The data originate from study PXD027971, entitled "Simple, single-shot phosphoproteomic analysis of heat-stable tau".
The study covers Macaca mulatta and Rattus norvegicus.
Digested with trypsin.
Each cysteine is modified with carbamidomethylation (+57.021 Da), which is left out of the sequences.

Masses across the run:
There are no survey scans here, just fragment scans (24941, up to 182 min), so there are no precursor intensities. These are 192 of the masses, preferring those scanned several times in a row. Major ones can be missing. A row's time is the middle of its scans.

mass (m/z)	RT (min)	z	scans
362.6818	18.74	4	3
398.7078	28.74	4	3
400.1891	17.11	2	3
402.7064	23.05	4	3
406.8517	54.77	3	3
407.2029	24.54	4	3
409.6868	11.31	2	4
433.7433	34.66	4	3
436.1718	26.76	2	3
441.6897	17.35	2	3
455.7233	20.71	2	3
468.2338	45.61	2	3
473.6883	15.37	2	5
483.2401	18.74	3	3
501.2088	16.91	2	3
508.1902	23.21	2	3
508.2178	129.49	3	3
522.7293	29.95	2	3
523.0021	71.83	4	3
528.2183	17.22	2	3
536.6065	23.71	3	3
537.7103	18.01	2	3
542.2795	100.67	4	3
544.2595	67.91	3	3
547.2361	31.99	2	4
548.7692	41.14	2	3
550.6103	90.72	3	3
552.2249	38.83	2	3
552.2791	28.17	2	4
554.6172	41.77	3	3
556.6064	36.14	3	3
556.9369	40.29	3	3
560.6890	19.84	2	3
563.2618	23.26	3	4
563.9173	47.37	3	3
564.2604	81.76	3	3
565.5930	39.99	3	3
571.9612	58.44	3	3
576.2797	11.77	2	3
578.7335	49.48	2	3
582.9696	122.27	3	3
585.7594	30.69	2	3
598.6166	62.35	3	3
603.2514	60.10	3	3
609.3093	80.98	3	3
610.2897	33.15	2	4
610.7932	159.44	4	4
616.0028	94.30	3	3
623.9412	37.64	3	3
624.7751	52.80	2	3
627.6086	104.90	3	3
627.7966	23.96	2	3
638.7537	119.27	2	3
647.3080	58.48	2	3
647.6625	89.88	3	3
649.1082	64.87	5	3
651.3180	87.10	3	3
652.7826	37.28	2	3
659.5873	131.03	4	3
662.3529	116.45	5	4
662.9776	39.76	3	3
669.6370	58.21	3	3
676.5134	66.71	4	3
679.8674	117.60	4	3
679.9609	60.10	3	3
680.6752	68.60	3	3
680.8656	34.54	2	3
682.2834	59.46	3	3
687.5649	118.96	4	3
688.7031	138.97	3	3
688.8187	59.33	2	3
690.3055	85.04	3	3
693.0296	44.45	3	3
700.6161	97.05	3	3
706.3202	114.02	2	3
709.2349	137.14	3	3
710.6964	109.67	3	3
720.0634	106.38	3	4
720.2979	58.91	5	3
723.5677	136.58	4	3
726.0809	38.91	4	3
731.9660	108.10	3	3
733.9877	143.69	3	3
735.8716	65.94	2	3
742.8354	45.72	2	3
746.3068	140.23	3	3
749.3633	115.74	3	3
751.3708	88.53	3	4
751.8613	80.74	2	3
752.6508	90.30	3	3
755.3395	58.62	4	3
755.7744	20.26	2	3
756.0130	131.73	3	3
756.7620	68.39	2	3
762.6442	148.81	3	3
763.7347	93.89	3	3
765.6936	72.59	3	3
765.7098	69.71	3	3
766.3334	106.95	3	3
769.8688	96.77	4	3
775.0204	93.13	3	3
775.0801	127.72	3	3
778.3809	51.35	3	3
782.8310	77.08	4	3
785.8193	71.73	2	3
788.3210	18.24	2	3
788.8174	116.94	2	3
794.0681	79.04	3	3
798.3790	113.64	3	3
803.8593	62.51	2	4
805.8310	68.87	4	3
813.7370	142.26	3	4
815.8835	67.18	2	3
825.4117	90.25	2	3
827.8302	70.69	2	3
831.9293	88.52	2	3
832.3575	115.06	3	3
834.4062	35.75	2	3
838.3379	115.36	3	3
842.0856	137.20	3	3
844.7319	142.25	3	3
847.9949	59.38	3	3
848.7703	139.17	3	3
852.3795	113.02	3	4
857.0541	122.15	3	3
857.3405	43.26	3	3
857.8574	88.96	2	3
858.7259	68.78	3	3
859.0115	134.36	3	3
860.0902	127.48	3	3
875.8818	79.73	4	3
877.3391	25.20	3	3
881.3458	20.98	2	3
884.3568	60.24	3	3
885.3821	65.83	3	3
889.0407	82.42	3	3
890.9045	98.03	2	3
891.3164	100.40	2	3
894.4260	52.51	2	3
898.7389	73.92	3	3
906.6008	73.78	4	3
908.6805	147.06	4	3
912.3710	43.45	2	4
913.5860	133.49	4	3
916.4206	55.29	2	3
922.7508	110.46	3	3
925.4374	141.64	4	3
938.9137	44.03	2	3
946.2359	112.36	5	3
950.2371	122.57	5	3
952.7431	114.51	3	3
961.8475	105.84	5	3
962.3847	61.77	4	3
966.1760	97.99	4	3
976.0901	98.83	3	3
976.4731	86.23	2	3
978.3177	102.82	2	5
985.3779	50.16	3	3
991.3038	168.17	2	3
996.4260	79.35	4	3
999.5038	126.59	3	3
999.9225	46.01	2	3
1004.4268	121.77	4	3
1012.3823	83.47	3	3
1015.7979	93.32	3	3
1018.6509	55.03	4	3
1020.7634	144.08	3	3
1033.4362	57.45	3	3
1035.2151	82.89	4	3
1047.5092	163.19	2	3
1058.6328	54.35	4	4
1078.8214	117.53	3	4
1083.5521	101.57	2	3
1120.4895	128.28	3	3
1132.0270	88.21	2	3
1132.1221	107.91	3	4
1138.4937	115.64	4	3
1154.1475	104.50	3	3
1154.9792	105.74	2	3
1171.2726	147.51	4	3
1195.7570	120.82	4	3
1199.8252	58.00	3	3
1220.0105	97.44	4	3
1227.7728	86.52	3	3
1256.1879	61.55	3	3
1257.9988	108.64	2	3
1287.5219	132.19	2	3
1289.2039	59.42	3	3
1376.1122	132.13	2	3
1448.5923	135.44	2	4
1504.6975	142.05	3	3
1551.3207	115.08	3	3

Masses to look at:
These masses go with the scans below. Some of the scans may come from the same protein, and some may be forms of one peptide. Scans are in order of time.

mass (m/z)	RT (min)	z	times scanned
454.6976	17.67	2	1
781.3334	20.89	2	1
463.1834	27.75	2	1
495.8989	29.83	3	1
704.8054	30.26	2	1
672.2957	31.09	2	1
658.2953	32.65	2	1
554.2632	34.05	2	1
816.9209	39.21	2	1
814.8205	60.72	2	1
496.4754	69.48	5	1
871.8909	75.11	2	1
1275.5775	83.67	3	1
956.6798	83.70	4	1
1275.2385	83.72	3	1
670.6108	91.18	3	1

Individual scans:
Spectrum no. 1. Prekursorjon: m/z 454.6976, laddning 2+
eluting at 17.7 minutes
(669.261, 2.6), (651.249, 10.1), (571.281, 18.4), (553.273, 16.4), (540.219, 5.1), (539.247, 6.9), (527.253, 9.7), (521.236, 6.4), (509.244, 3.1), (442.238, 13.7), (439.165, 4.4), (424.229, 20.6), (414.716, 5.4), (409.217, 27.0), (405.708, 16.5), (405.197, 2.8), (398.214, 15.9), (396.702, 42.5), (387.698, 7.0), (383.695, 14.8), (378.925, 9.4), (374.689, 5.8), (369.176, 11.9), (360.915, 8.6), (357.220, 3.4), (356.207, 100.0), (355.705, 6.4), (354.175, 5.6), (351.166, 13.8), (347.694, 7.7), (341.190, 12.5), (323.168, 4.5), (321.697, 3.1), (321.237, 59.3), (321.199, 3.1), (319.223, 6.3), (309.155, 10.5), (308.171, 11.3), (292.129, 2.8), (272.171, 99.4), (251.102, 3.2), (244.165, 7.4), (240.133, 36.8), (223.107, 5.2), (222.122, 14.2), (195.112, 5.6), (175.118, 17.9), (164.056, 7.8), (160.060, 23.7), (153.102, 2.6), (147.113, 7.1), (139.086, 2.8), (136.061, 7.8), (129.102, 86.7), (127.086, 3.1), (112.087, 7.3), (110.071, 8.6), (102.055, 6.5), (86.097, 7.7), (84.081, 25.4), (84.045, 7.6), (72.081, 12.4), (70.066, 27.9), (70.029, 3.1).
Top candidate: [-17.0265]-QKETS[+79.9663]PR
Estimated confidence: 98%
Fragment assignments:
70.07 imm(P)
84.05 a1
84.08 imm(K-NH3)
102.06 imm(E)
112.09 imm(R-NH3)
175.12 y1
222.12 b2-H2O
223.11 b2-NH3
240.13 b2
272.17 y2
341.19 y3-H3PO4
351.17 b3-H2O
369.18 b3
405.71 parent-H3PO4++
439.17 y3
442.24 y4-H3PO4
539.25 b5-H3PO4
540.22 y4
571.28 y5-H3PO4
651.25 y5-H2O
669.26 y5

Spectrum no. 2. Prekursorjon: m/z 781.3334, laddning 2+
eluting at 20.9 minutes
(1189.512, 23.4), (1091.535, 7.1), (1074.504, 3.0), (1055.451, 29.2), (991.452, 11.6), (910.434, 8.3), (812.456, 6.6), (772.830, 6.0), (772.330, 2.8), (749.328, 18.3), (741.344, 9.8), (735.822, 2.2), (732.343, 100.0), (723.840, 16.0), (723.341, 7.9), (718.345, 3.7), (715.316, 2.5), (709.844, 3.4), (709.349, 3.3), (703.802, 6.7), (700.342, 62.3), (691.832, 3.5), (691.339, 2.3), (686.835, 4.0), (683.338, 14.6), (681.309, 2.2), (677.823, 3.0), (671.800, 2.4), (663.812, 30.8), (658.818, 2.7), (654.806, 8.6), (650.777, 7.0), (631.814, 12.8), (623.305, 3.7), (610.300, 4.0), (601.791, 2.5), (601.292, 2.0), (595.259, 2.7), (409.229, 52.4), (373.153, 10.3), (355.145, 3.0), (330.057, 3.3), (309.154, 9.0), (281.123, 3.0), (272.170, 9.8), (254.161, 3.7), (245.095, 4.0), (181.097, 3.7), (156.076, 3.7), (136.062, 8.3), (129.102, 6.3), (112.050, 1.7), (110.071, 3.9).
Top candidate: M[+15.9949]PQPSSGRES[+79.9663]PRH
Estimated confidence: 85%
Fragment assignments:
110.07 imm(H)
156.08 y1
181.10 b2-CH4SO
245.10 b2
254.16 internal PR
309.15 b3-CH4SO
355.15 b3-H2O
373.15 b3
409.23 y3
595.26 y10++
610.30 y11-H3PO4++
650.78 y11-NH3++
654.81 b12-H3PO4++
658.82 y12-H3PO4++
703.80 b12++
732.34 parent-H3PO4++
749.33 parent-CH4SO++
772.33 parent-H2O++
1055.45 b10-H3PO4
1091.54 y10-H3PO4
1189.51 y10

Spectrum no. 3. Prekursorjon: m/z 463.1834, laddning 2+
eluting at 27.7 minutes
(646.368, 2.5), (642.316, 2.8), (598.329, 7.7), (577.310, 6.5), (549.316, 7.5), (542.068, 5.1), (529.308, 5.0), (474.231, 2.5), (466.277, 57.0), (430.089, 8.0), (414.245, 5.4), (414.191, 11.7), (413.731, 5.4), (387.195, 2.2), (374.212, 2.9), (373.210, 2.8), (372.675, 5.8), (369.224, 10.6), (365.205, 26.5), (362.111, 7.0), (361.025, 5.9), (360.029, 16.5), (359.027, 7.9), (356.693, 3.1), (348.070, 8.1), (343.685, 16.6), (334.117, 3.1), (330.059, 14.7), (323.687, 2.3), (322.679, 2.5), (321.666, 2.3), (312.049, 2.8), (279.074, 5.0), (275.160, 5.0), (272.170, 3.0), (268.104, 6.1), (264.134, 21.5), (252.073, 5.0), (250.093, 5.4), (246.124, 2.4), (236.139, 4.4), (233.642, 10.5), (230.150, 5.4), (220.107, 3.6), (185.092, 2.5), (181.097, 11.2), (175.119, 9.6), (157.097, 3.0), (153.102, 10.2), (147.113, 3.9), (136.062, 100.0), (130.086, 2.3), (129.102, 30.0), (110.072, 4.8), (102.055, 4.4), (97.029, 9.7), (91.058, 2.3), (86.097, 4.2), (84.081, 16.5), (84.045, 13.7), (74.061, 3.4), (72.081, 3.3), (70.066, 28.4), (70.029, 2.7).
Top candidate: T[+79.9663]PT[+79.9663]PPPR
Estimated confidence: 99%
Fragment assignments:
70.07 imm(P)
175.12 y1
181.10 b2-H3PO4
233.64 y4++
272.17 y2
275.16 y5-H3PO4++
279.07 b2
323.69 y6-H3PO4++
362.11 b3-H3PO4
369.22 y3
372.68 y6++
414.19 parent-H3PO4++
466.28 y4
549.32 y5-H3PO4
646.37 y6-H3PO4

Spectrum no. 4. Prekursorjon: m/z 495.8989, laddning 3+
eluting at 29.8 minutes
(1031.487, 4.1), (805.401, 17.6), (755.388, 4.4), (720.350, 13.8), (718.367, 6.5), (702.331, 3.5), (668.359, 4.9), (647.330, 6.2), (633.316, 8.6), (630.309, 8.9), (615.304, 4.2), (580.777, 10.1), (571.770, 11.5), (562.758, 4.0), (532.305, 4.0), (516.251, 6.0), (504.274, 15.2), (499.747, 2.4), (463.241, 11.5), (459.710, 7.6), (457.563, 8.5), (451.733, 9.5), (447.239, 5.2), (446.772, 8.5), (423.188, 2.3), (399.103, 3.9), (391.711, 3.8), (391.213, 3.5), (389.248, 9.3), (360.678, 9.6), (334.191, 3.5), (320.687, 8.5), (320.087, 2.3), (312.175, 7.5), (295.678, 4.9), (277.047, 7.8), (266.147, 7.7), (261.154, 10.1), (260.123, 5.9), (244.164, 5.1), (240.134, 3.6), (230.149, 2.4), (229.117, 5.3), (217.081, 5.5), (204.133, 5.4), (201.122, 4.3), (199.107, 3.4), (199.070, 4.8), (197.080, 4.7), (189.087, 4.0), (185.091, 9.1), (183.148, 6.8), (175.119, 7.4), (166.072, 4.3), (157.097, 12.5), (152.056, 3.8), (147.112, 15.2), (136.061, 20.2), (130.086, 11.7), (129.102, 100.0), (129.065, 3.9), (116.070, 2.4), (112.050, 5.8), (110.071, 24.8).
Top candidate: KVELS[+79.9663]ESEDKGGK
Estimated confidence: 99%
Fragment assignments:
129.10 y1-H2O
130.09 y1-NH3
147.11 y1
204.13 y2
261.15 y3
360.68 y7++
389.25 y4
459.71 y9-H3PO4++
463.24 parent-H3PO4+++
504.27 y5
516.25 y10-H3PO4++
580.78 y11-H3PO4++
615.30 y6-H2O
630.31 y12-H3PO4++
633.32 y6
668.36 b6-H3PO4
702.33 y7-H2O
720.35 y7
755.39 b7-H3PO4
1031.49 y10-H3PO4

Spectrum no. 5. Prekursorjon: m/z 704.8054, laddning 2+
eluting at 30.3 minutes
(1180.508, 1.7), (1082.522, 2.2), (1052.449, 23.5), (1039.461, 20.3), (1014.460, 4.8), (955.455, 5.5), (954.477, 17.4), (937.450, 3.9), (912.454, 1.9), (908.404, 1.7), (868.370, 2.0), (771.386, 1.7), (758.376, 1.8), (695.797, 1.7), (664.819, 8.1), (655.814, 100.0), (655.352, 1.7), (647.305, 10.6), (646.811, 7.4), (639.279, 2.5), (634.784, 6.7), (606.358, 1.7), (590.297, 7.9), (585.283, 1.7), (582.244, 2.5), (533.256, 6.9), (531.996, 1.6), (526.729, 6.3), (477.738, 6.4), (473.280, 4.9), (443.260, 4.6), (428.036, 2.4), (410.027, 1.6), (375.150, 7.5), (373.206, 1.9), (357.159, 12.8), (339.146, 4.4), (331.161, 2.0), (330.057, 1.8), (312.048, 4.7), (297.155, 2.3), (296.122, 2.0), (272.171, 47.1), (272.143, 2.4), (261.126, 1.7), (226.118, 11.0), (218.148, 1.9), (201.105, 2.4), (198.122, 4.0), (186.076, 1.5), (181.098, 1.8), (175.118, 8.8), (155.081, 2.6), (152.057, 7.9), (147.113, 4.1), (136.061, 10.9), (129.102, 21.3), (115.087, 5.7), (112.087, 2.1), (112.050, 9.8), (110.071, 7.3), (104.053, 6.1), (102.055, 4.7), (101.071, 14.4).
Top candidate: MPQPSSGRES[+79.9663]PR
Estimated confidence: 95%
Fragment assignments:
101.07 imm(Q)
102.06 imm(E)
104.05 imm(M)
112.09 imm(R-NH3)
175.12 y1
198.12 internal PQ-CO
201.11 a2
226.12 internal PQ
272.17 y2
339.15 b3-H2O
357.16 b3
477.74 y9-H3PO4++
526.73 y9++
582.24 y10-NH3++
590.30 y11-H3PO4++
639.28 y11++
655.81 parent-H3PO4++
695.80 parent-H2O++
868.37 y7
954.48 y9-H3PO4
1039.46 b10-H3PO4
1052.45 y9
1082.52 y10-H3PO4
1180.51 y10

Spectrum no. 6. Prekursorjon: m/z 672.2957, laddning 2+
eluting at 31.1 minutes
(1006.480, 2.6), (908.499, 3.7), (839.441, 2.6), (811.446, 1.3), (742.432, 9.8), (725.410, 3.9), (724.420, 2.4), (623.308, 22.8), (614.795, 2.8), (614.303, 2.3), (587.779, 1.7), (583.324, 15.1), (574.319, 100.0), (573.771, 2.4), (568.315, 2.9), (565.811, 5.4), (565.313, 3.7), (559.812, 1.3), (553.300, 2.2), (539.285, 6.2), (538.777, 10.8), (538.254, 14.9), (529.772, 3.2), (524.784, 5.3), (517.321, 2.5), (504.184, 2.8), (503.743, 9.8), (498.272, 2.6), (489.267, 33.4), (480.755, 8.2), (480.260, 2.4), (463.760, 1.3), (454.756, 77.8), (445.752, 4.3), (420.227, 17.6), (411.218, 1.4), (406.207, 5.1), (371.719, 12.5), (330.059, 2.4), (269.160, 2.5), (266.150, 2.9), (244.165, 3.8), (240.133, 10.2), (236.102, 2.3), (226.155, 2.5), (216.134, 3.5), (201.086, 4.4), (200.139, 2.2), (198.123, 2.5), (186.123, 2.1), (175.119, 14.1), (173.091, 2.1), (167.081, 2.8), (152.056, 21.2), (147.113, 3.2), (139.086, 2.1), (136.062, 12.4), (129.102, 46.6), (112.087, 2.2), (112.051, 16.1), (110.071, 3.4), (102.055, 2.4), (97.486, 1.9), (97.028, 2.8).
Top candidate: VAS[+79.9663]PS[+79.9663]PQSVRR
Estimated confidence: 99%
Fragment assignments:
112.09 imm(R-NH3)
175.12 y1
240.13 b3-H3PO4
371.72 y6++
454.76 y8-H3PO4++
503.74 y8++
504.18 b5-H3PO4
517.32 y4
538.25 y9-H3PO4++
568.32 internal PQSVR
573.77 y10-H3PO4++
623.31 parent-H3PO4++
724.42 y6-H2O
725.41 y6-NH3
742.43 y6
811.45 y7-H3PO4
908.50 y8-H3PO4
1006.48 y8

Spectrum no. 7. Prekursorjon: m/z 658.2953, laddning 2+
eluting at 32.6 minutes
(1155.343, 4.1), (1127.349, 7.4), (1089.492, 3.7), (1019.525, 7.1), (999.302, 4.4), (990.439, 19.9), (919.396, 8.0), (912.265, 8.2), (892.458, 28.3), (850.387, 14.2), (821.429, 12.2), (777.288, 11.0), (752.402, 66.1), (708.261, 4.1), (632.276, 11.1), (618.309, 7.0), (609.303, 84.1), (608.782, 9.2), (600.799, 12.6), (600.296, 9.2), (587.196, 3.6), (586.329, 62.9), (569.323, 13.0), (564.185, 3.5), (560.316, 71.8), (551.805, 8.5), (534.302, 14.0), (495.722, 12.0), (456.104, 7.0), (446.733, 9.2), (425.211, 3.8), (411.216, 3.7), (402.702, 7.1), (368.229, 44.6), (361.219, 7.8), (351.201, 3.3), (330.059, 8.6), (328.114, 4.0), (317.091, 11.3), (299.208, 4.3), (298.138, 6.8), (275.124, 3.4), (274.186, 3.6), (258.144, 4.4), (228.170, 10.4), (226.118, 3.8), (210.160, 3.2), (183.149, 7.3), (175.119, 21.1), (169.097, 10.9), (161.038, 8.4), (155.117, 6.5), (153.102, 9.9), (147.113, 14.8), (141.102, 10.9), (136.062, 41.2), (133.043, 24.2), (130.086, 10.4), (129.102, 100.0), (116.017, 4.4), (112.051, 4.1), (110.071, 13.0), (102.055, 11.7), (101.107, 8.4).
Top candidate: KVAS[+79.9663]PS[+79.9663]PQSVR
Estimated confidence: 99%
Fragment assignments:
101.11 a1
175.12 y1
210.16 b2-H2O
228.17 b2
274.19 y2
299.21 b3
361.22 y3
368.23 b4-H3PO4
495.72 y9-H3PO4++
586.33 y5
609.30 parent-H3PO4++
632.28 b6-H3PO4
752.40 y7-H3PO4
850.39 y7
919.40 y8-H3PO4
990.44 y9-H3PO4

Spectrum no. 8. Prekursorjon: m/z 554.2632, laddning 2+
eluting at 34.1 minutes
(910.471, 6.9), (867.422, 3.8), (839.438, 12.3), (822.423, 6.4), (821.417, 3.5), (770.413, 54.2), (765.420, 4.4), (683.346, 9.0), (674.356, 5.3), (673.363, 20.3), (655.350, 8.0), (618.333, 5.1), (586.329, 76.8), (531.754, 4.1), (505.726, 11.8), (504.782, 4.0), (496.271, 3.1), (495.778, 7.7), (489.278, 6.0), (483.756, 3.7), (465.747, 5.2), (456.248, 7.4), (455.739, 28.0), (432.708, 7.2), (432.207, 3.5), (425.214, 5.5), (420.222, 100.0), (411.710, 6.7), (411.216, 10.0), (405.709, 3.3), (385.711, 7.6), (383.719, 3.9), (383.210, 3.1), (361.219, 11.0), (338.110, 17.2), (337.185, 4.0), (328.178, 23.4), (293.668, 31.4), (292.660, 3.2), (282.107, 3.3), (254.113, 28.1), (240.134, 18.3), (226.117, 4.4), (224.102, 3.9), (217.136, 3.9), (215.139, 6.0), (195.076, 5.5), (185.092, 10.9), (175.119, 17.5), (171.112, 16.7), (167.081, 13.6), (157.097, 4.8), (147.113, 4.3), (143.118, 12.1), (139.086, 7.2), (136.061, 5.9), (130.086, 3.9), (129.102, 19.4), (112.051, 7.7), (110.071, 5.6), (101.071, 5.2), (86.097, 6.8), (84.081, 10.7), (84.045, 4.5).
Against scan 7, the neutral mass is about 208.06 Da lighter. Shared peaks include scan 7's y1, y3 and y5.
Top candidate: VAS[+79.9663]PSPQSVR
Estimated confidence: 99%
Fragment assignments:
84.05 imm(Q-NH3)
101.07 imm(Q)
143.12 a2
157.10 internal PS-CO
167.08 internal PS-H2O
171.11 b2
175.12 y1
185.09 internal PS
226.12 internal PQ
240.13 b3-H3PO4
293.67 y5++
328.18 y6-H2O++
337.19 y6++
338.11 b3
361.22 y3
385.71 y7++
420.22 y8-H3PO4++
455.74 y9-H3PO4++
489.28 y4
586.33 y5
655.35 y6-H2O
673.36 y6
770.41 y7
839.44 y8-H3PO4
910.47 y9-H3PO4

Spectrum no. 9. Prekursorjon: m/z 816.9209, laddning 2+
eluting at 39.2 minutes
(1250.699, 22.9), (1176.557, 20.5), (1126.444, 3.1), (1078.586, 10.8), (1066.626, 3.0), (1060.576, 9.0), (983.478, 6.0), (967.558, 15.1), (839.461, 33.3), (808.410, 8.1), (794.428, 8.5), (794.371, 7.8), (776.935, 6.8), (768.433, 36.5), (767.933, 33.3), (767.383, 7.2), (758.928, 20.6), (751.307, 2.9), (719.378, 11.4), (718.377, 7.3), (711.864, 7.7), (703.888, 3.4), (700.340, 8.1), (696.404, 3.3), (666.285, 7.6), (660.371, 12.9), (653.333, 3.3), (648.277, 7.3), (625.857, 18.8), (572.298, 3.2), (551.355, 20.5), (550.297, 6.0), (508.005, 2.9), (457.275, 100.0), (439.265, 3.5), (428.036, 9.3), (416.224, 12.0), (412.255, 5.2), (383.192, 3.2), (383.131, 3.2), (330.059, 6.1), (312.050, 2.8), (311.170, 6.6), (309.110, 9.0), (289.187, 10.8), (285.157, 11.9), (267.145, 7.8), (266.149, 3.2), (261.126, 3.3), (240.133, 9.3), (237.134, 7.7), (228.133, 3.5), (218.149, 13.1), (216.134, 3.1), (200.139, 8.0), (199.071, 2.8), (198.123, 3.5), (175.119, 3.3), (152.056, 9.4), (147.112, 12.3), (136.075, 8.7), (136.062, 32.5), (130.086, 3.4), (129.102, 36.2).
Top candidate: KSS[+79.9663]PSVKPAVDPAAAK
Estimated confidence: 99%
Fragment assignments:
129.10 y1-H2O
130.09 y1-NH3
147.11 y1
198.12 b2-H2O
200.14 y2-H2O
216.13 b2
218.15 y2
240.13 internal PAA
285.16 b3-H3PO4
289.19 y3
311.17 internal PAAA
383.13 b3
383.19 internal PAVD
412.26 internal PSVK
457.28 y5
572.30 y6
625.86 y13++
648.28 b6-H2O
660.37 y14-H3PO4++
666.29 b6
696.40 b7-H3PO4
700.34 y14-H2O++
703.89 y15-H3PO4++
767.93 parent-H3PO4++
768.43 parent-H3PO4++ isotope
794.37 b7
808.41 parent-NH3++
839.46 y9
967.56 y10
1066.63 y11
1078.59 b11-H3PO4
1176.56 b11
1250.70 y13

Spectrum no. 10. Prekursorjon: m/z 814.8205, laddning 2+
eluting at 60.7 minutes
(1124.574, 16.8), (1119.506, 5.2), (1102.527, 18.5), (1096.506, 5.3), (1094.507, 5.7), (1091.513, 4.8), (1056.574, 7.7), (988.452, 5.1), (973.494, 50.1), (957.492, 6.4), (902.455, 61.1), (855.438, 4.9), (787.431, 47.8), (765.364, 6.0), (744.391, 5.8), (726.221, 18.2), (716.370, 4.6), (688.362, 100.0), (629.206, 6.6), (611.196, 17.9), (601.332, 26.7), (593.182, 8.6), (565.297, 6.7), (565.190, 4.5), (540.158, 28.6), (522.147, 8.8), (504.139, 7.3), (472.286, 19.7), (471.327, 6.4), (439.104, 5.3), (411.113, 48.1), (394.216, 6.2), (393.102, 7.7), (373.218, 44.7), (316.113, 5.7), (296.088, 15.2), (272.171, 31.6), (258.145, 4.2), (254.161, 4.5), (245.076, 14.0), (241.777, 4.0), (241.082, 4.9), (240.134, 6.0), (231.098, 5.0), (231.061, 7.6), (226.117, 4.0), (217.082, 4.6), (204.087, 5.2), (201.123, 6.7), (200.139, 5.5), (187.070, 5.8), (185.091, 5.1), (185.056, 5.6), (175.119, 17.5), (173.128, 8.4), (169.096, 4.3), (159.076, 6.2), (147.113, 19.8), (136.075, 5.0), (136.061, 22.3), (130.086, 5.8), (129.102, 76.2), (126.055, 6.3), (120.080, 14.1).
Top candidate: ES[+79.9663]DDEADVSEVTPR
Estimated confidence: 99%
Fragment assignments:
159.08 internal AD-CO
173.13 internal VT-CO
175.12 y1
187.07 internal AD
201.12 internal VT
217.08 internal SE
231.06 internal DD
245.08 internal DE
254.16 y2-H2O
272.17 y2
316.11 internal DEA
373.22 y3
394.22 y7++
472.29 y4
601.33 y5
629.21 b6-H3PO4
688.36 y6
787.43 y7
902.46 y8
973.49 y9
1102.53 y10

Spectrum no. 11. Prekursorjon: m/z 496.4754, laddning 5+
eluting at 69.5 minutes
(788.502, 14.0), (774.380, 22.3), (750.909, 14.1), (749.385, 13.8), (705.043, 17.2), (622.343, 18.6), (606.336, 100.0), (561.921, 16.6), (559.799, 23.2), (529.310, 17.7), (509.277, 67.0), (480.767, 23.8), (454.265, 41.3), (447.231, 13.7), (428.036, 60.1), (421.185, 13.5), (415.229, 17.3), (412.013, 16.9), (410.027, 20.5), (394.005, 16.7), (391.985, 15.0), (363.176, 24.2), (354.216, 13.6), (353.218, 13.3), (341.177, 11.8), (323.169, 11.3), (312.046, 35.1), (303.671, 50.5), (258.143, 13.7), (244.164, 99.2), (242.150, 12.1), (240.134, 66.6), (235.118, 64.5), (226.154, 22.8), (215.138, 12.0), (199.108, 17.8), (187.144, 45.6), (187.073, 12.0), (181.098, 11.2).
Top candidate: EKTLLQKPHADVTGPEKPHQPK
Estimated confidence: 90%
Fragment assignments:
187.14 internal TL-CO
215.14 internal TL
226.15 y2-H2O
235.12 internal PH
240.13 b2-H2O
242.15 internal LQ
244.16 y2
258.14 b2
303.67 y5++
341.18 b3-H2O
354.22 y3-H2O
363.18 internal PHQ
421.19 internal PHAD
454.27 b12+++
480.77 y8++
509.28 y4
529.31 b9-H2O++
559.80 y10++
606.34 y5
622.34 b11-H2O++
750.91 b14-H2O++

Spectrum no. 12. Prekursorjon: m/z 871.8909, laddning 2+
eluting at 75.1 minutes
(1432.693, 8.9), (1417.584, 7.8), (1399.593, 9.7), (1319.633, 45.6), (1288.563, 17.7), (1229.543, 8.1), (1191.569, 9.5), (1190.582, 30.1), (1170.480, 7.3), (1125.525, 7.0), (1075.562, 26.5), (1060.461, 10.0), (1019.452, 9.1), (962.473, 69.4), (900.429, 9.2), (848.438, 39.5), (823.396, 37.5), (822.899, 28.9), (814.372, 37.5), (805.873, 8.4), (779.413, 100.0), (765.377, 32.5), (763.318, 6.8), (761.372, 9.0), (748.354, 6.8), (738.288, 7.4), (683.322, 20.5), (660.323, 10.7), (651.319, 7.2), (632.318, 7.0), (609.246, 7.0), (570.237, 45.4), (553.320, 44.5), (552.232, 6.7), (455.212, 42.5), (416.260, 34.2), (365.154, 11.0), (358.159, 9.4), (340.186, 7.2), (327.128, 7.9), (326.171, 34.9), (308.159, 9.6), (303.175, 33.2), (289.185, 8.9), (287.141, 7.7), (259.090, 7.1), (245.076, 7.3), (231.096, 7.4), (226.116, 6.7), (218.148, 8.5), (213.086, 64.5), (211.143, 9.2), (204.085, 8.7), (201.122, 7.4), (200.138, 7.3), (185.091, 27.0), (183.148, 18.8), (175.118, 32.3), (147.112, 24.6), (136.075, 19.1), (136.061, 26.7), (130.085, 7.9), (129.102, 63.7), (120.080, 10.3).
Top candidate: DPIEDINS[+79.9663]PEHIQR
Estimated confidence: 99%
Fragment assignments:
175.12 y1
183.15 internal PI-CO
185.09 a2
211.14 internal PI
213.09 b2
245.08 internal ED
303.18 y2
308.16 b3-H2O
326.17 b3
340.19 internal PIE
358.16 internal IED
416.26 y3
455.21 b4
552.23 b5-H2O
553.32 y4
570.24 b5
660.32 y11-H3PO4++
683.32 b6
779.41 y6
814.37 y13++
822.90 parent-H3PO4++
823.40 parent-H3PO4++ isotope
848.44 y7-H3PO4
962.47 y8-H3PO4
1060.46 y8
1075.56 y9-H3PO4
1190.58 y10-H3PO4
1229.54 b11-H3PO4
1288.56 y10
1319.63 y11-H3PO4
1399.59 y11-H2O

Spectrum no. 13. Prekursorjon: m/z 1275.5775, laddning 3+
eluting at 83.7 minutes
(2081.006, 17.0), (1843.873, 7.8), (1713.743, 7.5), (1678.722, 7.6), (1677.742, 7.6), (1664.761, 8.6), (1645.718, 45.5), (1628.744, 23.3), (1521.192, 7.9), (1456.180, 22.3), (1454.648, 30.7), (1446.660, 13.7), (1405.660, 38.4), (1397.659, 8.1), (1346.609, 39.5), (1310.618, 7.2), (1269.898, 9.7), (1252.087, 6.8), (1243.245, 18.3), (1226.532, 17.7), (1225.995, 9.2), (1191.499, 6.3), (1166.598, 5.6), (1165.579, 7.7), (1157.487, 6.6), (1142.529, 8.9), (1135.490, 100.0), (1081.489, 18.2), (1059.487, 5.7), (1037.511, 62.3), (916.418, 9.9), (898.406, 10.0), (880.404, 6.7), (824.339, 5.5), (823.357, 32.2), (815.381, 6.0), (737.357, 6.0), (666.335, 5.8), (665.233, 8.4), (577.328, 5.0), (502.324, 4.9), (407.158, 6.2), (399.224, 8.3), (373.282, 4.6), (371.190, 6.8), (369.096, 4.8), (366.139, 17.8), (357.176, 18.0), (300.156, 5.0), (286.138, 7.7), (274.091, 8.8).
Top candidate: IGVEASEETPQTSLSSARPGT[+79.9663]PSDHQSQEASQFER at M+1
Estimated confidence: 60%
Also possible: IGVEASEETPQTSLS[+79.9663]SARPGTPSDHQSQEASQFER at M+1, probability 10%; IGVEASEETPQTSLSS[+79.9663]ARPGTPSDHQSQEASQFER at M+1, probability 10%
Fragment assignments (top candidate):
286.14 internal GVE
300.16 internal VEA
357.18 internal GVEA
399.22 b4
737.36 y6
815.38 b8
823.36 y14++
898.41 b9-H2O
916.42 b9
1081.49 y9
1142.53 y21-H3PO4++
1191.50 y21++
1346.61 y11
1405.66 y26-H3PO4++
1454.65 y26++
1456.18 y27-H3PO4++
1628.74 y30-H3PO4++
1645.72 y14
1677.74 y30++
1678.72 b32-NH3++
1843.87 b18
2081.01 b21-H3PO4

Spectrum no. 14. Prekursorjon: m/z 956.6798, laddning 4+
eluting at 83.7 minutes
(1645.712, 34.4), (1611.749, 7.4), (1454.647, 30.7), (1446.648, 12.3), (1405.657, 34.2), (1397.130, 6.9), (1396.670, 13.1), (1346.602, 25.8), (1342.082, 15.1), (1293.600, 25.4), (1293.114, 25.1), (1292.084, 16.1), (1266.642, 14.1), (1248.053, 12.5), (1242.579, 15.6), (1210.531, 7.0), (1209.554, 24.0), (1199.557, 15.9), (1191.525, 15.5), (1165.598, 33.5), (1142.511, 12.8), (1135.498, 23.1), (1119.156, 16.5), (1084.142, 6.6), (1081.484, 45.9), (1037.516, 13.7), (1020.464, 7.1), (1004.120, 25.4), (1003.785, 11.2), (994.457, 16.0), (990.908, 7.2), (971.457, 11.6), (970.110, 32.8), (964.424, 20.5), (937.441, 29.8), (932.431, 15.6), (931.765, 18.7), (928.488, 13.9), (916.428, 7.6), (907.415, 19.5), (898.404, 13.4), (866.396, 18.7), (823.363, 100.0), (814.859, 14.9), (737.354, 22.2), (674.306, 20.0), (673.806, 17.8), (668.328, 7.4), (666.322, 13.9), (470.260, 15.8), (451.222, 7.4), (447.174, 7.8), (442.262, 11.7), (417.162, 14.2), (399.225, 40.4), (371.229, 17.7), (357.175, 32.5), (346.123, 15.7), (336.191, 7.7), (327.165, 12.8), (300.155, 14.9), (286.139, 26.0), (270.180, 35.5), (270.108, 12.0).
Top candidate: IGVEASEETPQTSLSSARPGT[+79.9663]PSDHQSQEASQFER
Estimated confidence: 90%
Also possible: IGVEASEETPQTSLSS[+79.9663]ARPGTPSDHQSQEASQFER, probability 5%
Fragment assignments (top candidate):
270.18 b3
286.14 internal GVE
300.16 internal VEA
327.17 internal TPQ
346.12 internal SEE
357.18 internal GVEA
371.23 a4
399.23 b4
417.16 internal EASE
442.26 a5
447.17 internal SEET
451.22 y3
470.26 b5
666.32 y5
668.33 b7-H2O
673.81 y11++
674.31 y11++ isotope
737.35 y6
814.86 y14-NH3++
823.36 y14++
866.40 y7
898.40 b9-H2O
916.43 b9
970.11 y26+++
990.91 y17++
994.46 y8
1003.79 y27+++
1004.12 y27+++ isotope
1081.48 y9
1142.51 y31+++
1191.53 y21++
1209.55 y10
1242.58 b12
1248.05 y22++
1293.11 y24-H3PO4++
1342.08 y24++
1346.60 y11
1397.13 y25-H2O++
1405.66 y26-H3PO4++
1454.65 y26++
1645.71 y14

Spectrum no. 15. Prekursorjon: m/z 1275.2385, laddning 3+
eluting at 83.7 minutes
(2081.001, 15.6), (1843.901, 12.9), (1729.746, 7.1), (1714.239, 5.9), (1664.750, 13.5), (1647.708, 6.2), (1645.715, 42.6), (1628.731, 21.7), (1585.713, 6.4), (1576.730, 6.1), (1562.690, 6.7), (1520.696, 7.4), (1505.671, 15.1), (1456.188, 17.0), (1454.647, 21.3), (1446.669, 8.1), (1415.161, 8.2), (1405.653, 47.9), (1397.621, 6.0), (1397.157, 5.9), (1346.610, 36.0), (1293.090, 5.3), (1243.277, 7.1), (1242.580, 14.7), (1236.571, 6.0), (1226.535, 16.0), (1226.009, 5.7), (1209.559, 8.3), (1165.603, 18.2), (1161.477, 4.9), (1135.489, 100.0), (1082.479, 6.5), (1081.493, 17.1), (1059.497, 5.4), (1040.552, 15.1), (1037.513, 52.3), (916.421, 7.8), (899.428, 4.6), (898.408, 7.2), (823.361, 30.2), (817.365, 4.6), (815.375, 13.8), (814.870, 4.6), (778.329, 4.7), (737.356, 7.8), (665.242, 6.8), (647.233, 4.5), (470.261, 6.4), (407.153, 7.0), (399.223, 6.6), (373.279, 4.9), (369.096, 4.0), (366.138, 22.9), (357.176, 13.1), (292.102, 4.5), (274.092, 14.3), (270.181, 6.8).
The same neutral mass as scan 14, at another charge and at about the same time. Shared peaks include that scan's b12, y6, y9, y10, y11, y14, y14++ and y26++.
Top candidate: IGVEASEETPQTSLSSARPGT[+79.9663]PSDHQSQEASQFER
Estimated confidence: 60%
Also possible: IGVEASEETPQTSLS[+79.9663]SARPGTPSDHQSQEASQFER, probability 10%; IGVEASEETPQTS[+79.9663]LSSARPGTPSDHQSQEASQFER, probability 10%; IGVEASEETPQTSLSS[+79.9663]ARPGTPSDHQSQEASQFER, probability 10%
Fragment assignments (top candidate):
270.18 b3
357.18 internal GVEA
399.22 b4
470.26 b5
737.36 y6
815.38 b8
823.36 y14++
898.41 b9-H2O
916.42 b9
1081.49 y9
1209.56 y10
1242.58 b12
1293.09 y24-H3PO4++
1346.61 y11
1397.62 y25-NH3++
1405.65 y26-H3PO4++
1454.65 y26++
1456.19 y27-H3PO4++
1520.70 y28-H3PO4++
1628.73 y30-H3PO4++
1645.72 y14
1843.90 b18
2081.00 b21-H3PO4

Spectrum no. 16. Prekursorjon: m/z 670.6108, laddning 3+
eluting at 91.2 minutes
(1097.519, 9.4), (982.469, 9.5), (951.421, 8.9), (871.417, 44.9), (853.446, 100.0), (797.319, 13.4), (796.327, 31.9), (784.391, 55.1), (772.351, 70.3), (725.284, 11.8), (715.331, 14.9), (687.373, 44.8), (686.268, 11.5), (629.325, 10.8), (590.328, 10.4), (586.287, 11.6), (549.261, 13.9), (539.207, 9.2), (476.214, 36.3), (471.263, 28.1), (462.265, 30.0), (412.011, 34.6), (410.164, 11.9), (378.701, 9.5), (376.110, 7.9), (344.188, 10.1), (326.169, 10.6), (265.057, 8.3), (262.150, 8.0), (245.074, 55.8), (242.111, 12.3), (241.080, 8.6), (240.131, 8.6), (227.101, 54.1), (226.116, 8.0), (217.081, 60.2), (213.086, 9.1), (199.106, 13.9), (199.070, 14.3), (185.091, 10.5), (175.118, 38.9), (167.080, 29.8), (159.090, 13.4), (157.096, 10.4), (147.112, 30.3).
Top candidate: DEEPSGWEEPS[+79.9663]PQSISR
Estimated confidence: 99%
Fragment assignments:
157.10 internal PS-CO
159.09 imm(W)
167.08 internal PS-H2O
175.12 y1
185.09 internal PS
199.11 internal EP-CO
217.08 a2
226.12 internal PQ
227.10 internal EP
242.11 internal PSG
245.07 b2
262.15 y2
265.06 internal PS[+79.9663]
344.19 y6++
378.70 y7-H3PO4++
462.27 y4
476.21 y8++
590.33 y5
686.27 internal PSGWEE
687.37 y6
853.45 y8-H3PO4
951.42 y8

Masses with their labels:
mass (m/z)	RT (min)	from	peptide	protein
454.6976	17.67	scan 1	[-17.0265]-QKETS[+79.9663]PR	SRRM1
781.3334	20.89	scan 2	M[+15.9949]PQPSSGRES[+79.9663]PRH	NDUFV3
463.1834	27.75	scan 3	T[+79.9663]PT[+79.9663]PPPR	SRRM1
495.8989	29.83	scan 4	KVELS[+79.9663]ESEDKGGK	a variant or close relative of SRRM1
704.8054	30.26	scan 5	MPQPSSGRES[+79.9663]PR	NDUFV3
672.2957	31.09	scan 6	VAS[+79.9663]PS[+79.9663]PQSVRR	SRRM1
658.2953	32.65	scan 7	KVAS[+79.9663]PS[+79.9663]PQSVR	SRRM1
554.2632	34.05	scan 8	VAS[+79.9663]PSPQSVR	SRRM1
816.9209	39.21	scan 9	KSS[+79.9663]PSVKPAVDPAAAK	CIAPIN1
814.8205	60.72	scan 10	ES[+79.9663]DDEADVSEVTPR	NDUFV3
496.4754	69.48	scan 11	EKTLLQKPHADVTGPEKPHQPK	NDUFV3
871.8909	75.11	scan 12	DPIEDINS[+79.9663]PEHIQR	Gabbr2
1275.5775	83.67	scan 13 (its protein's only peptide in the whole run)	IGVEASEETPQTSLSSARPGT[+79.9663]PSDHQSQEASQFER at M+1 (site uncertain)	GIGYF2 (rests on one peptide)
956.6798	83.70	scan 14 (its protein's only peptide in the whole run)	IGVEASEETPQTSLSSARPGT[+79.9663]PSDHQSQEASQFER (site uncertain)	GIGYF2 (rests on one peptide)
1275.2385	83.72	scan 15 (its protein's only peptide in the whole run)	IGVEASEETPQTSLSSARPGT[+79.9663]PSDHQSQEASQFER (site uncertain)	GIGYF2 (rests on one peptide)
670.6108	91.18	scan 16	DEEPSGWEEPS[+79.9663]PQSISR	Trinucleotide repeat containing adaptor 6B (G7N3X3)

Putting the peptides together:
- Scans 1, 3, 4, 6, 7 and 8: 6 peptides of Serine/arginine repetitive matrix protein 1 (SRRM1, F7FWH8) or of its close relatives.
- Scans 2, 5, 10 and 11: 4 peptides of NADH dehydrogenase [ubiquinone] flavoprotein 3, mitochondrial isoform a (NDUFV3, H9FUU3). These scans cover residues 163-176, 207-228 and 461-473 of its 473 residues.